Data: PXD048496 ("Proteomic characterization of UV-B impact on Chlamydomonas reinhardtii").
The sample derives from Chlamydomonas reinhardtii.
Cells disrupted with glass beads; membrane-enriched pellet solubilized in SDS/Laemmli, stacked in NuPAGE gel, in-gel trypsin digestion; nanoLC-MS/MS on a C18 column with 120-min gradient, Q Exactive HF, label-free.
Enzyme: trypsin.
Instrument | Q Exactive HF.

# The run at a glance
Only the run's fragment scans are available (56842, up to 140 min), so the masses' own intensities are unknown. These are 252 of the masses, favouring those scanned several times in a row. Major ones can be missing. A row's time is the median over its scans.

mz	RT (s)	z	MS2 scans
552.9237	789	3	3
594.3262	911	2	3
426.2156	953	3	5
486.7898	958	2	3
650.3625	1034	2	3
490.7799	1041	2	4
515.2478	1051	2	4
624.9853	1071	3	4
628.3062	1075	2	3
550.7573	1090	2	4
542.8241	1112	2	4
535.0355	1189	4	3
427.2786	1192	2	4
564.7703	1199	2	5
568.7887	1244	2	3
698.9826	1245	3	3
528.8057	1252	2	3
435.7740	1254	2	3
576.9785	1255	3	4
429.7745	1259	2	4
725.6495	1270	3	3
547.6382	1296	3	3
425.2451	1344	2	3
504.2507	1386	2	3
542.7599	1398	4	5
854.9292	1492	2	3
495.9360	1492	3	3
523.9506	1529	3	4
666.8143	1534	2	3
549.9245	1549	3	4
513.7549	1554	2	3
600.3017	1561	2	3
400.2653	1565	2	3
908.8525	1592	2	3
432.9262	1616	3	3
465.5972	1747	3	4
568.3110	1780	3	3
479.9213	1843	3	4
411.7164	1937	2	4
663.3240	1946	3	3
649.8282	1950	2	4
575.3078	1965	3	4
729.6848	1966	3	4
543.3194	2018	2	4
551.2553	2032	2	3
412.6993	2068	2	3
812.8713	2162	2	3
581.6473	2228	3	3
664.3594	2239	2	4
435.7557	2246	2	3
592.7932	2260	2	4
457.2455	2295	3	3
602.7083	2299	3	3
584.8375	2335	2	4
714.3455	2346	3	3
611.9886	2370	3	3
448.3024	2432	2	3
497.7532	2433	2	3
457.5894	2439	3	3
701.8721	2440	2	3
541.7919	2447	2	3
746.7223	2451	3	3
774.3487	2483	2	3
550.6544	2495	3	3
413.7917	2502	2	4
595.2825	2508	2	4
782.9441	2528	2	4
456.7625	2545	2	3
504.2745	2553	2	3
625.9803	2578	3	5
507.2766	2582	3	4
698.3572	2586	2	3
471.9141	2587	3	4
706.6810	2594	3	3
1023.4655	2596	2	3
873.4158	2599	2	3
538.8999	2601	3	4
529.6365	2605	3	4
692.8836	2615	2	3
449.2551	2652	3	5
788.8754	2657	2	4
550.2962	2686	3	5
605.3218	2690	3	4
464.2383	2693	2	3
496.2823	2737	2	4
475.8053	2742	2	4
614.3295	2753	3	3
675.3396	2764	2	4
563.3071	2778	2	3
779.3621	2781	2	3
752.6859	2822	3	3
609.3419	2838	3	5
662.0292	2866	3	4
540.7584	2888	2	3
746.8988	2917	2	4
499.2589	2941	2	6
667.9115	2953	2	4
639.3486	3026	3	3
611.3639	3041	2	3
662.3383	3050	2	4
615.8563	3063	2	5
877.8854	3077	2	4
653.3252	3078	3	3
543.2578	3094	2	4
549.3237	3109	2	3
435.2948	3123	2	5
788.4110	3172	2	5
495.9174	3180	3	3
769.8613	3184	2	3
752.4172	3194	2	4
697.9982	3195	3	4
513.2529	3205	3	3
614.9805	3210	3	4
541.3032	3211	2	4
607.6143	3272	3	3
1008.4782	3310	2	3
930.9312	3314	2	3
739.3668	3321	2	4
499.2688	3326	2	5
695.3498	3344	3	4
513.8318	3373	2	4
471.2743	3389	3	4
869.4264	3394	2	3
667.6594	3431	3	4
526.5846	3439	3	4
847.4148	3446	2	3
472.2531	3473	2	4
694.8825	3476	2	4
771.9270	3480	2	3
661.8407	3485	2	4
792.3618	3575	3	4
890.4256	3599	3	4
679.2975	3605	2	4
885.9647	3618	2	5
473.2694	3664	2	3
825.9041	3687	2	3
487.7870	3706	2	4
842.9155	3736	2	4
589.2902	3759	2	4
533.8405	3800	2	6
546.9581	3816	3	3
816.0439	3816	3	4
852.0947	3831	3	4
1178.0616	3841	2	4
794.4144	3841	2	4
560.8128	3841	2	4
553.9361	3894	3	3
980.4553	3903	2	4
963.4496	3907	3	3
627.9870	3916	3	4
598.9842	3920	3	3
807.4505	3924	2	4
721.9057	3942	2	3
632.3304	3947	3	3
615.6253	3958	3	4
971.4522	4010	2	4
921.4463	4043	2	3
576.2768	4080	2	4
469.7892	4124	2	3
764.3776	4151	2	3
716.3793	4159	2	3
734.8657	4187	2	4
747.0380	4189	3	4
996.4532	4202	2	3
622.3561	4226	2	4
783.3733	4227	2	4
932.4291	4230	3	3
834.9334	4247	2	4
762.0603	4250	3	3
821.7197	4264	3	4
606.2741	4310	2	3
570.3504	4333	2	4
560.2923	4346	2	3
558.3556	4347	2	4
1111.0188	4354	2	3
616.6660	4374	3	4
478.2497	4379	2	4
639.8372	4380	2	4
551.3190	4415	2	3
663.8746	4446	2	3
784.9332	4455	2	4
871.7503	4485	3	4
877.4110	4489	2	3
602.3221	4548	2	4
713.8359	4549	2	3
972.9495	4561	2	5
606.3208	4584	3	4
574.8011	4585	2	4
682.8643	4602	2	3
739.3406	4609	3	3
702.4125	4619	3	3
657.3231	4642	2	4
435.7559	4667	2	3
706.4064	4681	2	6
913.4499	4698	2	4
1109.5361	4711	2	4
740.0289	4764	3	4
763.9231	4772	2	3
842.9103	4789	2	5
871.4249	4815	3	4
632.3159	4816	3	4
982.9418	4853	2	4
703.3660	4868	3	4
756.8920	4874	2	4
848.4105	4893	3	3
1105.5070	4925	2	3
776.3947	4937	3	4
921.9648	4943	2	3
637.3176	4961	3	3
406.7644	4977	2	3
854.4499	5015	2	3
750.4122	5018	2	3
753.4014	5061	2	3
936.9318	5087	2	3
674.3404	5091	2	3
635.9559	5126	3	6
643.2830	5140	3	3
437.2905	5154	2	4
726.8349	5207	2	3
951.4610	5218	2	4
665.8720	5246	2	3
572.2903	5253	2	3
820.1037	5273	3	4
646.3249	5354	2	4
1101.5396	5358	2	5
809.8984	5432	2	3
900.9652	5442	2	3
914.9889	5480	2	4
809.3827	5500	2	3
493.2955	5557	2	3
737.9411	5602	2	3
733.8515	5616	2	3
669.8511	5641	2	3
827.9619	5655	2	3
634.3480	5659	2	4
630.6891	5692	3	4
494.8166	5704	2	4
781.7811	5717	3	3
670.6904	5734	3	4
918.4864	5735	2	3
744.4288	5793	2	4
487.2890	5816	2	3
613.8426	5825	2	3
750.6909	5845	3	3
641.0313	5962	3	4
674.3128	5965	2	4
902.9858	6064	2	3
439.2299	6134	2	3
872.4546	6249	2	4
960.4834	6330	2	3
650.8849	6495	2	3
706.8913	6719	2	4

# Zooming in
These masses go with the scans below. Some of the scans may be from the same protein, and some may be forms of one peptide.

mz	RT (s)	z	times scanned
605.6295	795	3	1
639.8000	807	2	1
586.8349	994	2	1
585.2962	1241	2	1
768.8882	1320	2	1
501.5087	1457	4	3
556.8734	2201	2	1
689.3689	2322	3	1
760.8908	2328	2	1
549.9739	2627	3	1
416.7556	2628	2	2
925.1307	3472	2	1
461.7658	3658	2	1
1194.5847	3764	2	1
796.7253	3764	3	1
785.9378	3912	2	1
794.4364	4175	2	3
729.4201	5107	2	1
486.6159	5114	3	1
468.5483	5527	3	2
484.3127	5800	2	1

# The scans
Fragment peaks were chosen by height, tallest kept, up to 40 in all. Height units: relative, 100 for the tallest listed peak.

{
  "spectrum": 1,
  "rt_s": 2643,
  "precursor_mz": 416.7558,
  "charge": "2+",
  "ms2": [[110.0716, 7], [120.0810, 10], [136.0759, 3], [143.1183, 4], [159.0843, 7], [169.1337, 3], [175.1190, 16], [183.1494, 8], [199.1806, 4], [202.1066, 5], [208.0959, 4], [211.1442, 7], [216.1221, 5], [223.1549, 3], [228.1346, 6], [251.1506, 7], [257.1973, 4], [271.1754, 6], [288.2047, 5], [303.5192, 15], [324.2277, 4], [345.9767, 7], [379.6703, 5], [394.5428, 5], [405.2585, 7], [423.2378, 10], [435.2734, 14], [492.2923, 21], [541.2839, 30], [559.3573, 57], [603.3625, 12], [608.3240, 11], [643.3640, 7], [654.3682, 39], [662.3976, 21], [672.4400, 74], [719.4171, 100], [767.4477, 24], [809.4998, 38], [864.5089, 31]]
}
Sequence: LGGIGFLR, probability 99%
Peak assignments: {"120.0810": "F immonium", "143.1183": "a2+", "175.1190": "y1+", "228.1346": "b3+", "271.1754": "y2-NH3+", "288.2047": "y2+", "435.2734": "y3+", "492.2923": "y4+", "662.3976": "y6+", "719.4171": "y7+"}

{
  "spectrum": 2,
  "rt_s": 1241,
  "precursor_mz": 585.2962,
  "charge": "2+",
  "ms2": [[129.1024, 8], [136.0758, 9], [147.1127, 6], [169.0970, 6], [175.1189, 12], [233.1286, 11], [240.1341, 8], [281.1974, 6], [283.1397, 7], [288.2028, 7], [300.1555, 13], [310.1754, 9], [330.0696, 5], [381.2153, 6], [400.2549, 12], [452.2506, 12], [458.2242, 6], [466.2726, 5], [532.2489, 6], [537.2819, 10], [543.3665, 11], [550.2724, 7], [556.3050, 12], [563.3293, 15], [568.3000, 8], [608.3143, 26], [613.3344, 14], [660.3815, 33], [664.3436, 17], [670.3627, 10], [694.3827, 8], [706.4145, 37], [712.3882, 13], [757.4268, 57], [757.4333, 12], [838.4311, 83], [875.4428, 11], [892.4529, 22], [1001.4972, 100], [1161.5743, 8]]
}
Sequence: APYGSLEAAYK, probability 99%
Peak assignments: {"129.1024": "y1-H2O+", "136.0758": "Y immonium", "147.1127": "y1+", "169.0970": "b2+", "310.1754": "y2+", "381.2153": "y3+", "452.2506": "y4+", "694.3827": "y6+", "838.4311": "y8+", "1001.4972": "y9+"}

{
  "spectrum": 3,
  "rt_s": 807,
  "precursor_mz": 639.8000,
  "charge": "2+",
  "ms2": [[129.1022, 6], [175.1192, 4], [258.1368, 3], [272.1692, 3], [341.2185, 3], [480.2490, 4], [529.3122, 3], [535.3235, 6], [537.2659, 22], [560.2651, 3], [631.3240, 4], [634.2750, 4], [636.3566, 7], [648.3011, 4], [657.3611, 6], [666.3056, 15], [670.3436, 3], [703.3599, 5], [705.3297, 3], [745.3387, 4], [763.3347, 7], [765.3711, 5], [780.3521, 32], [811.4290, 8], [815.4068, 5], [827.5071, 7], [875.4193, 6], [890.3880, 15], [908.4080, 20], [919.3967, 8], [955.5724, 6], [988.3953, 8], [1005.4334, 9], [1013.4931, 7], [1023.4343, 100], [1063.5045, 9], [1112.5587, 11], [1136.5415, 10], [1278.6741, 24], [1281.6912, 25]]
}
Sequence: AAIDQNEGGFEK, probability 99%
Peak assignments: {"129.1022": "y1-H2O+", "480.2490": "y4+", "537.2659": "y5+", "648.3011": "y6-H2O+", "666.3056": "y6+", "780.3521": "y7+", "890.3880": "y8-H2O+", "908.4080": "y8+", "1005.4334": "y9-H2O+", "1023.4343": "y9+"}

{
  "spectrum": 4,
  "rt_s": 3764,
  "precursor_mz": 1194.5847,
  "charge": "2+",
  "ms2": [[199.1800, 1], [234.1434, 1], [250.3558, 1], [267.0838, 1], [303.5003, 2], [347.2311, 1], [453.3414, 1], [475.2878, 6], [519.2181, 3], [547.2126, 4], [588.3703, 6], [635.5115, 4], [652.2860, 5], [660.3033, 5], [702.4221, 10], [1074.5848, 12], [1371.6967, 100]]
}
Sequence: LIDTC[Carbamidomethyl]GLEDPEAGDTVNLGALSK, probability 90%
Peak assignments: {"199.1800": "a2+", "234.1434": "y2+", "347.2311": "y3+", "475.2878": "y5+", "588.3703": "y6+", "660.3033": "b6+", "702.4221": "y7+", "1074.5848": "y11+", "1371.6967": "y14+"}

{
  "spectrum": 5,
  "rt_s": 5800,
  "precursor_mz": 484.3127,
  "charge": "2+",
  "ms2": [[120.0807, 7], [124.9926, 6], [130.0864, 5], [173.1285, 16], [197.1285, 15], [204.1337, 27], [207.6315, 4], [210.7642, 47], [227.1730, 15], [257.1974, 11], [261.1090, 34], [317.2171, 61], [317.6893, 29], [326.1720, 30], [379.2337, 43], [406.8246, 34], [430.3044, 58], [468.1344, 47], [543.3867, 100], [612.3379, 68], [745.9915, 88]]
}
Sequence: [Gln->pyro-Glu]-QLTVLLLGK, probability 99%
Peak assignments: {"130.0864": "y1-NH3+", "197.1285": "a2+", "204.1337": "y2+", "317.2171": "y3+", "326.1720": "b3+", "430.3044": "y4+", "543.3867": "y5+"}

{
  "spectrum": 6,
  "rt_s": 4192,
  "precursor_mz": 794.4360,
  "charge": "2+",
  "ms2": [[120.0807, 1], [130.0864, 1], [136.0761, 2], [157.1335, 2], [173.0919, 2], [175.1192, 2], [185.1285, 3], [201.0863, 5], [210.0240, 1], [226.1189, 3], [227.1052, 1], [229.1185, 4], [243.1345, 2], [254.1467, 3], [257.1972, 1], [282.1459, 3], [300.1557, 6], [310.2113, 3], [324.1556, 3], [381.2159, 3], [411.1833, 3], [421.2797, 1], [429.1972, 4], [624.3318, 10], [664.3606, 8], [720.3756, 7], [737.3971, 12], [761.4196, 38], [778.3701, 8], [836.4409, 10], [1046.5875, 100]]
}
Sequence: EAVELPLVQADLYK, probability 90%
Peak assignments: {"130.0864": "y1-NH3+", "136.0761": "Y immonium", "173.0919": "a2+", "201.0863": "b2+", "229.1185": "internal VE", "243.1345": "internal EL", "282.1459": "b3-H2O+", "300.1557": "b3+", "310.2113": "internal PLV", "411.1833": "b4-H2O+", "429.1972": "b4+", "624.3318": "internal PLVQAD", "836.4409": "y7+", "1046.5875": "y9+"}

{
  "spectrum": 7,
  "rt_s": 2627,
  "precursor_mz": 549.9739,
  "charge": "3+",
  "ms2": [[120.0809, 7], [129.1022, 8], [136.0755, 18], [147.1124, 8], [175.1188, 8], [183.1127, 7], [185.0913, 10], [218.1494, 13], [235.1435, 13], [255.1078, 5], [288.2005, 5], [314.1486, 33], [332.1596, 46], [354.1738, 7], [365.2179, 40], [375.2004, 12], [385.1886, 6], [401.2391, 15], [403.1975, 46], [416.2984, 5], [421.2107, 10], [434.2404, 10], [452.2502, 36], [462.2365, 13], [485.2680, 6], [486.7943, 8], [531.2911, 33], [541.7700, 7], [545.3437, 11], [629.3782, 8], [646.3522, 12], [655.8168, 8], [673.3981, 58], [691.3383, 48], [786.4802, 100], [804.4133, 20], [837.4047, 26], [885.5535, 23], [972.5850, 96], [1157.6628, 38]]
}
Sequence: EVYVGQSVIQELKR, probability 99%
Peak assignments: {"136.0755": "Y immonium", "175.1188": "y1+", "416.2984": "y3+", "486.7943": "y8++", "545.3437": "y4+", "673.3981": "y5+", "786.4802": "y6+", "885.5535": "y7+", "972.5850": "y8+", "1157.6628": "y10+"}

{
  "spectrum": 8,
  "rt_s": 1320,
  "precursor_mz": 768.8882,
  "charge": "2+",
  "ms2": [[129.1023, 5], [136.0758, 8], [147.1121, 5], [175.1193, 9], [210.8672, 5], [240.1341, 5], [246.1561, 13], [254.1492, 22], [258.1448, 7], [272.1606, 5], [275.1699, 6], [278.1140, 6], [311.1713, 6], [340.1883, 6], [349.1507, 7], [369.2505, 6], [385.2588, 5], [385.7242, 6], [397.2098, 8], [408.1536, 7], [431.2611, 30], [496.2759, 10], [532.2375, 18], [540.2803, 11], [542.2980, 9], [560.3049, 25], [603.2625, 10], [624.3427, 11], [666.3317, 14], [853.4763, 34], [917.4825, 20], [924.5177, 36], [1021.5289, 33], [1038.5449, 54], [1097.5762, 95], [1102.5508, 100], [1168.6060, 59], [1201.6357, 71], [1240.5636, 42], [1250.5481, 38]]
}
Sequence: ASIYNAM[Oxidation]PIEGVQK, probability 99%
Peak assignments: {"129.1023": "y1-H2O+", "136.0758": "Y immonium", "147.1121": "y1+", "254.1492": "b3-H2O+", "258.1448": "y2-NH3+", "272.1606": "b3+", "275.1699": "y2+", "340.1883": "internal PIE", "349.1507": "internal YNA", "385.7242": "y7++", "397.2098": "internal PIEG", "431.2611": "y4+", "496.2759": "internal PIEGV", "532.2375": "b5-NH3+", "542.2980": "y5-H2O+", "560.3049": "y5+", "853.4763": "y8-CH4SO+", "917.4825": "y8+", "924.5177": "y9-CH4SO+", "1102.5508": "y10+"}

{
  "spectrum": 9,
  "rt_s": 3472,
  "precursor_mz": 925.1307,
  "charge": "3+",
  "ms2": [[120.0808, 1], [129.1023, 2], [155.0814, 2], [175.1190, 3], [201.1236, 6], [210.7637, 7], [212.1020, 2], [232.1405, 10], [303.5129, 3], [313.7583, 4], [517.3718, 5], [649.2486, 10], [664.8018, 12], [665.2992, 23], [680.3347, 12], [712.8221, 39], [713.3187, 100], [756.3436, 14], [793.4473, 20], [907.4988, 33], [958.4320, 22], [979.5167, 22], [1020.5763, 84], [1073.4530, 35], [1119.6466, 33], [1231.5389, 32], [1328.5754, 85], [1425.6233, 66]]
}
Sequence: TVVALTHANLVQTPPGTDYDSFVN[Deamidated]GR, probability 95%
Peak assignments: {"120.0808": "F immonium", "155.0814": "internal PG", "175.1190": "y1+", "201.1236": "b2+", "232.1405": "y2+", "649.2486": "internal PGTDYD", "664.8018": "y12++", "680.3347": "y6+", "713.3187": "y13++", "793.4473": "b8+", "907.4988": "b9+", "958.4320": "y8+", "1020.5763": "b10+", "1073.4530": "y9+", "1119.6466": "b11+", "1231.5389": "y11+", "1328.5754": "y12+", "1425.6233": "y13+"}

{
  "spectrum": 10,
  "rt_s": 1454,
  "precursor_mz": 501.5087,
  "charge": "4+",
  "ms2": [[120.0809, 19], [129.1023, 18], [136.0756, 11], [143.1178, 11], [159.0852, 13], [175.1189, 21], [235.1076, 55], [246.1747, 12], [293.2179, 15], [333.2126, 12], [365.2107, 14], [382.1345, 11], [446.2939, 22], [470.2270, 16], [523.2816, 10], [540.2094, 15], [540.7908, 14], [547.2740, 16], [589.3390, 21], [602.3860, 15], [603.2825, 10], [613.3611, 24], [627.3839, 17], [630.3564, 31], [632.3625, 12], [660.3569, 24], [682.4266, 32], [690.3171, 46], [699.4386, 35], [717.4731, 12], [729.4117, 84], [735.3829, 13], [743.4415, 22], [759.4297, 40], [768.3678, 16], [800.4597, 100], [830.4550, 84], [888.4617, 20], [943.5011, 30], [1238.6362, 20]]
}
Sequence: QEEQLFADLEAVIDNLR, probability 50%
Peak assignments: {"120.0809": "F immonium", "175.1189": "y1+", "365.2107": "y6++", "630.3564": "y5+", "729.4117": "y6+", "800.4597": "y7+"}

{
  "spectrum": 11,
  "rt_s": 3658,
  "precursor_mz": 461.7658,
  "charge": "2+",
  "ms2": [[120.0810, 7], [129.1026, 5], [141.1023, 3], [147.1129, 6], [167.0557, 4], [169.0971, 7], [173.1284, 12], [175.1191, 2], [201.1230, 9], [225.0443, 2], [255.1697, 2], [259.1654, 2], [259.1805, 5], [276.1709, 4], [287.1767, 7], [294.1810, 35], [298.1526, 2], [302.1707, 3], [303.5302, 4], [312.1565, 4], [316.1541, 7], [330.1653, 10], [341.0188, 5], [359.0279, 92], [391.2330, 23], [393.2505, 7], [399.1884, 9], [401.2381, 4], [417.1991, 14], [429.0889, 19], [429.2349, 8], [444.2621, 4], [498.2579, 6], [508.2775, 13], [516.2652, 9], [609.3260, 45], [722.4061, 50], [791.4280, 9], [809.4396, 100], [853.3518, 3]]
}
Sequence: LSLTDVFK, probability 99%
Peak assignments: {"120.0810": "F immonium", "129.1026": "y1-H2O+", "147.1129": "y1+", "173.1284": "a2+", "201.1230": "b2+", "276.1709": "y2-H2O+", "294.1810": "y2+", "302.1707": "internal SLT", "312.1565": "internal LTD-H2O", "330.1653": "internal LTD", "393.2505": "y3+", "417.1991": "internal SLTD", "429.2349": "internal LTDV", "508.2775": "y4+", "609.3260": "y5+", "722.4061": "y6+", "791.4280": "y7-H2O+", "809.4396": "y7+"}

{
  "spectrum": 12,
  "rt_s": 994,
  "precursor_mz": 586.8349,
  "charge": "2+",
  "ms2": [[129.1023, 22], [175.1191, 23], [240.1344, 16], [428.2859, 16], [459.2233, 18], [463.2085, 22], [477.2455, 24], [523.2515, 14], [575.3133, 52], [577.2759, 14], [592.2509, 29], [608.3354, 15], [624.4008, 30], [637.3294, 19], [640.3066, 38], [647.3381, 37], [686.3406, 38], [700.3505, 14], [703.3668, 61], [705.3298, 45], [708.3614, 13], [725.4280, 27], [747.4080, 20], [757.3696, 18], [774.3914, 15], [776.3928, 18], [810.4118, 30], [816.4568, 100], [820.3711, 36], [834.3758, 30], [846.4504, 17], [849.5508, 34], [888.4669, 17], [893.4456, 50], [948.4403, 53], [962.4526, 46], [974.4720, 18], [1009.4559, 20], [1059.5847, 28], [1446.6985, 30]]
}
Sequence: LGSVLQVQNSK, probability 90%
Peak assignments: {"129.1023": "y1-H2O+", "240.1344": "b3-H2O+", "459.2233": "y4-NH3+", "575.3133": "y5+", "686.3406": "y6-NH3+", "703.3668": "y6+", "816.4568": "y7+", "1059.5847": "y10+"}

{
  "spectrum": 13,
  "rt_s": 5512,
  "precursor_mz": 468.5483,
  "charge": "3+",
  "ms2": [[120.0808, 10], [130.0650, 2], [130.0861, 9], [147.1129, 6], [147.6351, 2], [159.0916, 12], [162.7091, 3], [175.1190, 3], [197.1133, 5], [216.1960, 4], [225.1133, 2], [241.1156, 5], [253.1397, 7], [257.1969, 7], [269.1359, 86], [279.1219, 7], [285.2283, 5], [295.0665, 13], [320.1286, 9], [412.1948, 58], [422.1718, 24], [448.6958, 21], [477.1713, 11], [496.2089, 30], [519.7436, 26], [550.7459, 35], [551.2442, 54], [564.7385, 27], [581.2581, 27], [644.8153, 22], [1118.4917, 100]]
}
Sequence: unknown

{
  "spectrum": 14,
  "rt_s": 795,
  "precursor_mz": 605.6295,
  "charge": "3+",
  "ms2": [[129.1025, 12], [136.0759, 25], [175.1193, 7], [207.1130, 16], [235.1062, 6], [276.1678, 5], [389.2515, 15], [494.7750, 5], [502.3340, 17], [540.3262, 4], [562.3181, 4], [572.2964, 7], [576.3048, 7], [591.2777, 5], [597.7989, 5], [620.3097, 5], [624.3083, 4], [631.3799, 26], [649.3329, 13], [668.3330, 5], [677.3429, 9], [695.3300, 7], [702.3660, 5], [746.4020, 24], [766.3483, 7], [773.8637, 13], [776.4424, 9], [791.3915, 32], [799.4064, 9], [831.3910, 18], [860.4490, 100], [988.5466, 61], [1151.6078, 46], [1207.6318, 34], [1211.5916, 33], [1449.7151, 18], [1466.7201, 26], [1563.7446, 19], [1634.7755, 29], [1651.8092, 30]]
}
Sequence: YANNSNYKNDEIITR, probability 99%
Peak assignments: {"136.0759": "Y immonium", "175.1193": "y1+", "207.1130": "a2+", "235.1062": "b2+", "276.1678": "y2+", "389.2515": "y3+", "494.7750": "y8++", "502.3340": "y4+", "576.3048": "y9++", "631.3799": "y5+", "668.3330": "y11-NH3++", "746.4020": "y6+", "860.4490": "y7+", "988.5466": "y8+", "1151.6078": "y9+", "1449.7151": "y12-NH3+", "1466.7201": "y12+", "1563.7446": "y13-NH3+", "1634.7755": "y14-NH3+", "1651.8092": "y14+"}

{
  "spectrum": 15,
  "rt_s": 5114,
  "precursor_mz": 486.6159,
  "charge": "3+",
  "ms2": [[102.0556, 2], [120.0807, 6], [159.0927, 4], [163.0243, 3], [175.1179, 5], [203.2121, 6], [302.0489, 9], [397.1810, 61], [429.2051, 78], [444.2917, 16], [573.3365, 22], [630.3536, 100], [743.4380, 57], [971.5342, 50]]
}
Sequence: SSLINSLLGEAVVR, probability 90%
Peak assignments: {"102.0556": "E immonium", "175.1179": "y1+", "444.2917": "y4+", "573.3365": "y5+", "630.3536": "y6+", "743.4380": "y7+"}

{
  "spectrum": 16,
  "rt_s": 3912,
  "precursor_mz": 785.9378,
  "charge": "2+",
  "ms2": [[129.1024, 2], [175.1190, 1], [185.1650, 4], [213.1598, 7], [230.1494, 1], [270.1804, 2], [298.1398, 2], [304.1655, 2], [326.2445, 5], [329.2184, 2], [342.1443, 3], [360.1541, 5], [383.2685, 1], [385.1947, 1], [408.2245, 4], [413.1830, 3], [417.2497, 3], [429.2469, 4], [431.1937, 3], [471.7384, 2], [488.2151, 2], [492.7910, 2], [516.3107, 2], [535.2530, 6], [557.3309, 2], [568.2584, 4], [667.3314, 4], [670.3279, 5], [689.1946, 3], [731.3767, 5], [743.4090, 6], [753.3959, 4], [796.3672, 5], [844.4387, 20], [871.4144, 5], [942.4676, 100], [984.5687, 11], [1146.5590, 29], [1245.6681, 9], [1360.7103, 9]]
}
Sequence: VILVGFPGGPVC[Carbamidomethyl]VEK, probability 90%
Peak assignments: {"129.1024": "y1-H2O+", "185.1650": "a2+", "213.1598": "b2+", "270.1804": "internal LVG", "304.1655": "internal VGF", "326.2445": "b3+", "408.2245": "internal PGGPV", "417.2497": "internal LVGF", "471.7384": "y9++", "488.2151": "internal VC[Carbamidomethyl]VE", "535.2530": "y4+", "731.3767": "y6+", "942.4676": "y9+", "1146.5590": "y11+"}

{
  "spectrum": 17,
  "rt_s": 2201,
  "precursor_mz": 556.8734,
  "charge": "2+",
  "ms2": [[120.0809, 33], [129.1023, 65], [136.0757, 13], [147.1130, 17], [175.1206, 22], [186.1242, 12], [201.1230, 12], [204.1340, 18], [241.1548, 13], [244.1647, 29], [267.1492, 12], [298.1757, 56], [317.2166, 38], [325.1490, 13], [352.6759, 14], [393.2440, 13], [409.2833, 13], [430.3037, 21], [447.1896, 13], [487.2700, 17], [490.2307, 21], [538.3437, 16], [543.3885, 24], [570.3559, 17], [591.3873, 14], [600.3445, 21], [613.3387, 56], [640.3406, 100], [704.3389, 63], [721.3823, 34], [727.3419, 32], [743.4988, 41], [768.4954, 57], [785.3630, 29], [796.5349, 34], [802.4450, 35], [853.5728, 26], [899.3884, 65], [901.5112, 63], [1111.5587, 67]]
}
Relative to scan 5, this peptide measures about 145.12 Da heavier. Shared peaks include that scan's y2+, y3+, y4+ and y5+.
Sequence: KQLTVLLLGK, probability 99%
Peak assignments: {"129.1023": "y1-H2O+", "147.1130": "y1+", "186.1242": "y2-H2O+", "204.1340": "y2+", "317.2166": "y3+", "430.3037": "y4+", "543.3885": "y5+", "570.3559": "b5+", "743.4988": "y7+", "796.5349": "b7+"}

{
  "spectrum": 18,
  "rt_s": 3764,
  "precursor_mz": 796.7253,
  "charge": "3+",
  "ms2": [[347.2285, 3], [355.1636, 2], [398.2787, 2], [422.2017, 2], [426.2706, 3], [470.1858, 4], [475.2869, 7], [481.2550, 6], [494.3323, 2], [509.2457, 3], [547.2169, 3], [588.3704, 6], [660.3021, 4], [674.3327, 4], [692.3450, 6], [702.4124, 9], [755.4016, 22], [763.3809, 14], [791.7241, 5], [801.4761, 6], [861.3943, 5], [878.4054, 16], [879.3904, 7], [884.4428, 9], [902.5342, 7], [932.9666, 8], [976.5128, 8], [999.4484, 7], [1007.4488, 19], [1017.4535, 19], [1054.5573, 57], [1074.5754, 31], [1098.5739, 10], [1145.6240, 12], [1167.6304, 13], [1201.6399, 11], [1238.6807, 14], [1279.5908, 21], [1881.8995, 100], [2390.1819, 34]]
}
Same neutral mass as scan 4, at another charge and at about the same time. Shared peaks include scan 4's b6+, y3+, y5+, y6+, y7+ and y11+.
Sequence: LIDTC[Carbamidomethyl]GLEDPEAGDTVNLGALSK, probability 90%
Peak assignments: {"347.2285": "y3+", "355.1636": "internal PEAG", "470.1858": "internal PEAGD", "475.2869": "y5+", "588.3704": "y6+", "660.3021": "b6+", "702.4124": "y7+", "801.4761": "y8+", "884.4428": "y18-H2O++", "902.5342": "y9+", "999.4484": "b9-H2O+", "1017.4535": "b9+", "1074.5754": "y11+", "1145.6240": "y12+"}

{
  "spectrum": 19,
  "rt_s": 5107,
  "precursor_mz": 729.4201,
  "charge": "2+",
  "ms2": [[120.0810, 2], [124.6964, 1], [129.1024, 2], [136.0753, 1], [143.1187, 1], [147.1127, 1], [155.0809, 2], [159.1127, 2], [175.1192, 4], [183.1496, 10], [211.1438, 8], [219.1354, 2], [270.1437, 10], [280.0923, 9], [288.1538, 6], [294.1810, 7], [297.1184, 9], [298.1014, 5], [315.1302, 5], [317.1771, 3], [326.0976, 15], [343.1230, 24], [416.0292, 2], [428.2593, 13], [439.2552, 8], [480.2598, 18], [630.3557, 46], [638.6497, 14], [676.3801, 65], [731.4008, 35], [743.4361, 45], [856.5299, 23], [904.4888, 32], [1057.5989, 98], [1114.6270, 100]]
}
The same neutral mass as scan 15, in a different charge state and at about the same time. Recurring here: that scan's y1+, y6+ and y7+.
Sequence: SSLINSLLGEAVVR, probability 90%
Peak assignments: {"175.1192": "y1+", "270.1437": "b3-H2O+", "288.1538": "b3+", "630.3557": "y6+", "743.4361": "y7+", "856.5299": "y8+", "1057.5989": "y10+"}

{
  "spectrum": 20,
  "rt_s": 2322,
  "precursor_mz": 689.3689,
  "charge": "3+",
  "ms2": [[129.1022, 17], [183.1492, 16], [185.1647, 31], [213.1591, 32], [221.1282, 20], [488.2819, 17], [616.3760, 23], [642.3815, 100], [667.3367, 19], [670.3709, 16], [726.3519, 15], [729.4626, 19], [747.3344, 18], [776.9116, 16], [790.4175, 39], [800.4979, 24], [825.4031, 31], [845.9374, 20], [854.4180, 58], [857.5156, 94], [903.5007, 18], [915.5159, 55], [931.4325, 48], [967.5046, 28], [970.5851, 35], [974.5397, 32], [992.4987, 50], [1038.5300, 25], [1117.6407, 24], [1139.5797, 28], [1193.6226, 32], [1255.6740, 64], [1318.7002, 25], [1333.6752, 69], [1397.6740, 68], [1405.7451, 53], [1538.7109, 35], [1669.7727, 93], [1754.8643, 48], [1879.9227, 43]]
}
Sequence: VLVSDM[Oxidation]SSNFISKPIDVAK, probability 90%
Peak assignments: {"129.1022": "y1-H2O+", "185.1647": "a2+", "213.1591": "b2+", "642.3815": "y6+", "776.9116": "y14++", "825.4031": "y15-H2O++", "857.5156": "y8+", "931.4325": "b9-H2O+", "970.5851": "y9+", "1117.6407": "y10+", "1405.7451": "y13+", "1754.8643": "y16+"}
Further peaks fit a co-eluting peptide: M[Oxidation]SATFIGNSTAIQEM[Oxidation]FKR (3+, m/z 688.67): y6+ 854.4180, y7+ 967.5046, y9+ 1139.5797, y12+ 1397.6740

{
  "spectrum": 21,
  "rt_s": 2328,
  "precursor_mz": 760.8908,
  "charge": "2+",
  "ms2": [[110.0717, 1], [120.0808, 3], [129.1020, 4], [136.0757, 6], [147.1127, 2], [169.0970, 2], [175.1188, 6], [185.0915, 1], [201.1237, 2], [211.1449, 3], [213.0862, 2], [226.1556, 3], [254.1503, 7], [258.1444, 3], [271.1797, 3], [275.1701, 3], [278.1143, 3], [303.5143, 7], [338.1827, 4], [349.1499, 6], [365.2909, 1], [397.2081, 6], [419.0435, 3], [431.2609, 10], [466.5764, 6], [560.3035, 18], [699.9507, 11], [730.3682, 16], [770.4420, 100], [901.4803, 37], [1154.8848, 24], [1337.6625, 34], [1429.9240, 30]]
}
Compared with scan 8, this peptide measures about 15.99 Da lighter. The peaks in common include that scan's y1+, y2+, y4+ and y5+. Moved by the same mass: scan 8's y8+ to 901.4803.
Sequence: ASIYNAMPIEGVQK, probability 90%
Peak assignments: {"129.1020": "y1-H2O+", "136.0757": "Y immonium", "147.1127": "y1+", "201.1237": "internal SI", "211.1449": "internal PI", "254.1503": "b3-H2O+", "258.1444": "y2-NH3+", "275.1701": "y2+", "278.1143": "internal YN", "349.1499": "internal YNA", "397.2081": "internal PIEG", "431.2609": "y4+", "560.3035": "y5+", "770.4420": "y7+", "901.4803": "y8+"}

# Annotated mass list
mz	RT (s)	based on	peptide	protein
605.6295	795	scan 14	YANNSNYKNDEIITR	Uncharacterized protein (A8J073)
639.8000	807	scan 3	AAIDQNEGGFEK	1,4-alpha-glucan branching enzyme (A0A2K3DAR1)
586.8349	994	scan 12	LGSVLQVQNSK	Uncharacterized protein (A8J073)
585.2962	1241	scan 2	APYGSLEAAYK	ND4
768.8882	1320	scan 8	ASIYNAM[Oxidation]PIEGVQK	Phosphoserine aminotransferase (A8IH03)
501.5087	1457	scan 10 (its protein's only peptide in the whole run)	QEEQLFADLEAVIDNLR (uncertain)	Uncharacterized protein (A0A2K3DRZ9), if the peptide is right (rests on one peptide)
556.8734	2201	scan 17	KQLTVLLLGK	TOC34
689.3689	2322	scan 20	VLVSDM[Oxidation]SSNFISKPIDVAK	Phosphoserine aminotransferase (A8IH03)
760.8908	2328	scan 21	ASIYNAMPIEGVQK	Phosphoserine aminotransferase (A8IH03)
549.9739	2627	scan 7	EVYVGQSVIQELKR	Uncharacterized protein (A8J073)
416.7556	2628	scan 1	LGGIGFLR	ND4
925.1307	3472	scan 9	TVVALTHANLVQTPPGTDYDSFVN[Deamidated]GR	TOC34
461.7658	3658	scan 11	LSLTDVFK	glutaredoxin-dependent peroxiredoxin (A8I7V2)
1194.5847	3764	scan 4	LIDTC[Carbamidomethyl]GLEDPEAGDTVNLGALSK	TOC34
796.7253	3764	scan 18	LIDTC[Carbamidomethyl]GLEDPEAGDTVNLGALSK	TOC34
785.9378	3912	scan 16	VILVGFPGGPVC[Carbamidomethyl]VEK	glutaredoxin-dependent peroxiredoxin (A8I7V2)
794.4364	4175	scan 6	EAVELPLVQADLYK	26S proteasome regulatory subunit 6B homolog (A0A2K3DCQ1)
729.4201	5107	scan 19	SSLINSLLGEAVVR	TOC34
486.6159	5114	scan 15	SSLINSLLGEAVVR	TOC34
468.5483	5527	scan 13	unknown	-
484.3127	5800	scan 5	[Gln->pyro-Glu]-QLTVLLLGK	TOC34

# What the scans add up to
- Scans 1 and 2: 2 peptides of NADH-ubiquinone oxidoreductase chain 4 (ND4, P20113). These scans cover residues 137-147 and 231-238 of its 443 residues.
- Scans 4, 5, 9, 15, 17, 18 and 19: 5 peptides of Translocase of chloroplast 34 homolog, chloroplastic (TOC34, A8HYJ1). These scans cover residues 91-100, 106-119, 153-175 and 222-247 of its 397 residues.
- Scans 7, 12 and 14: 3 peptides of Uncharacterized protein (CHLRE_09g392692v5, A8J073). These scans cover residues 34-62 and 104-114 of its 148 residues.
- Scans 8, 20 and 21: 2 peptides of Phosphoserine aminotransferase (CHLRE_07g331550v5, A8IH03). These scans cover residues 210-228 and 378-391 of its 405 residues.
- Scans 11 and 16: 2 peptides of glutaredoxin-dependent peroxiredoxin (CHLRE_02g080900v5, A8I7V2). These scans cover residues 82-89 and 93-107 of its 226 residues.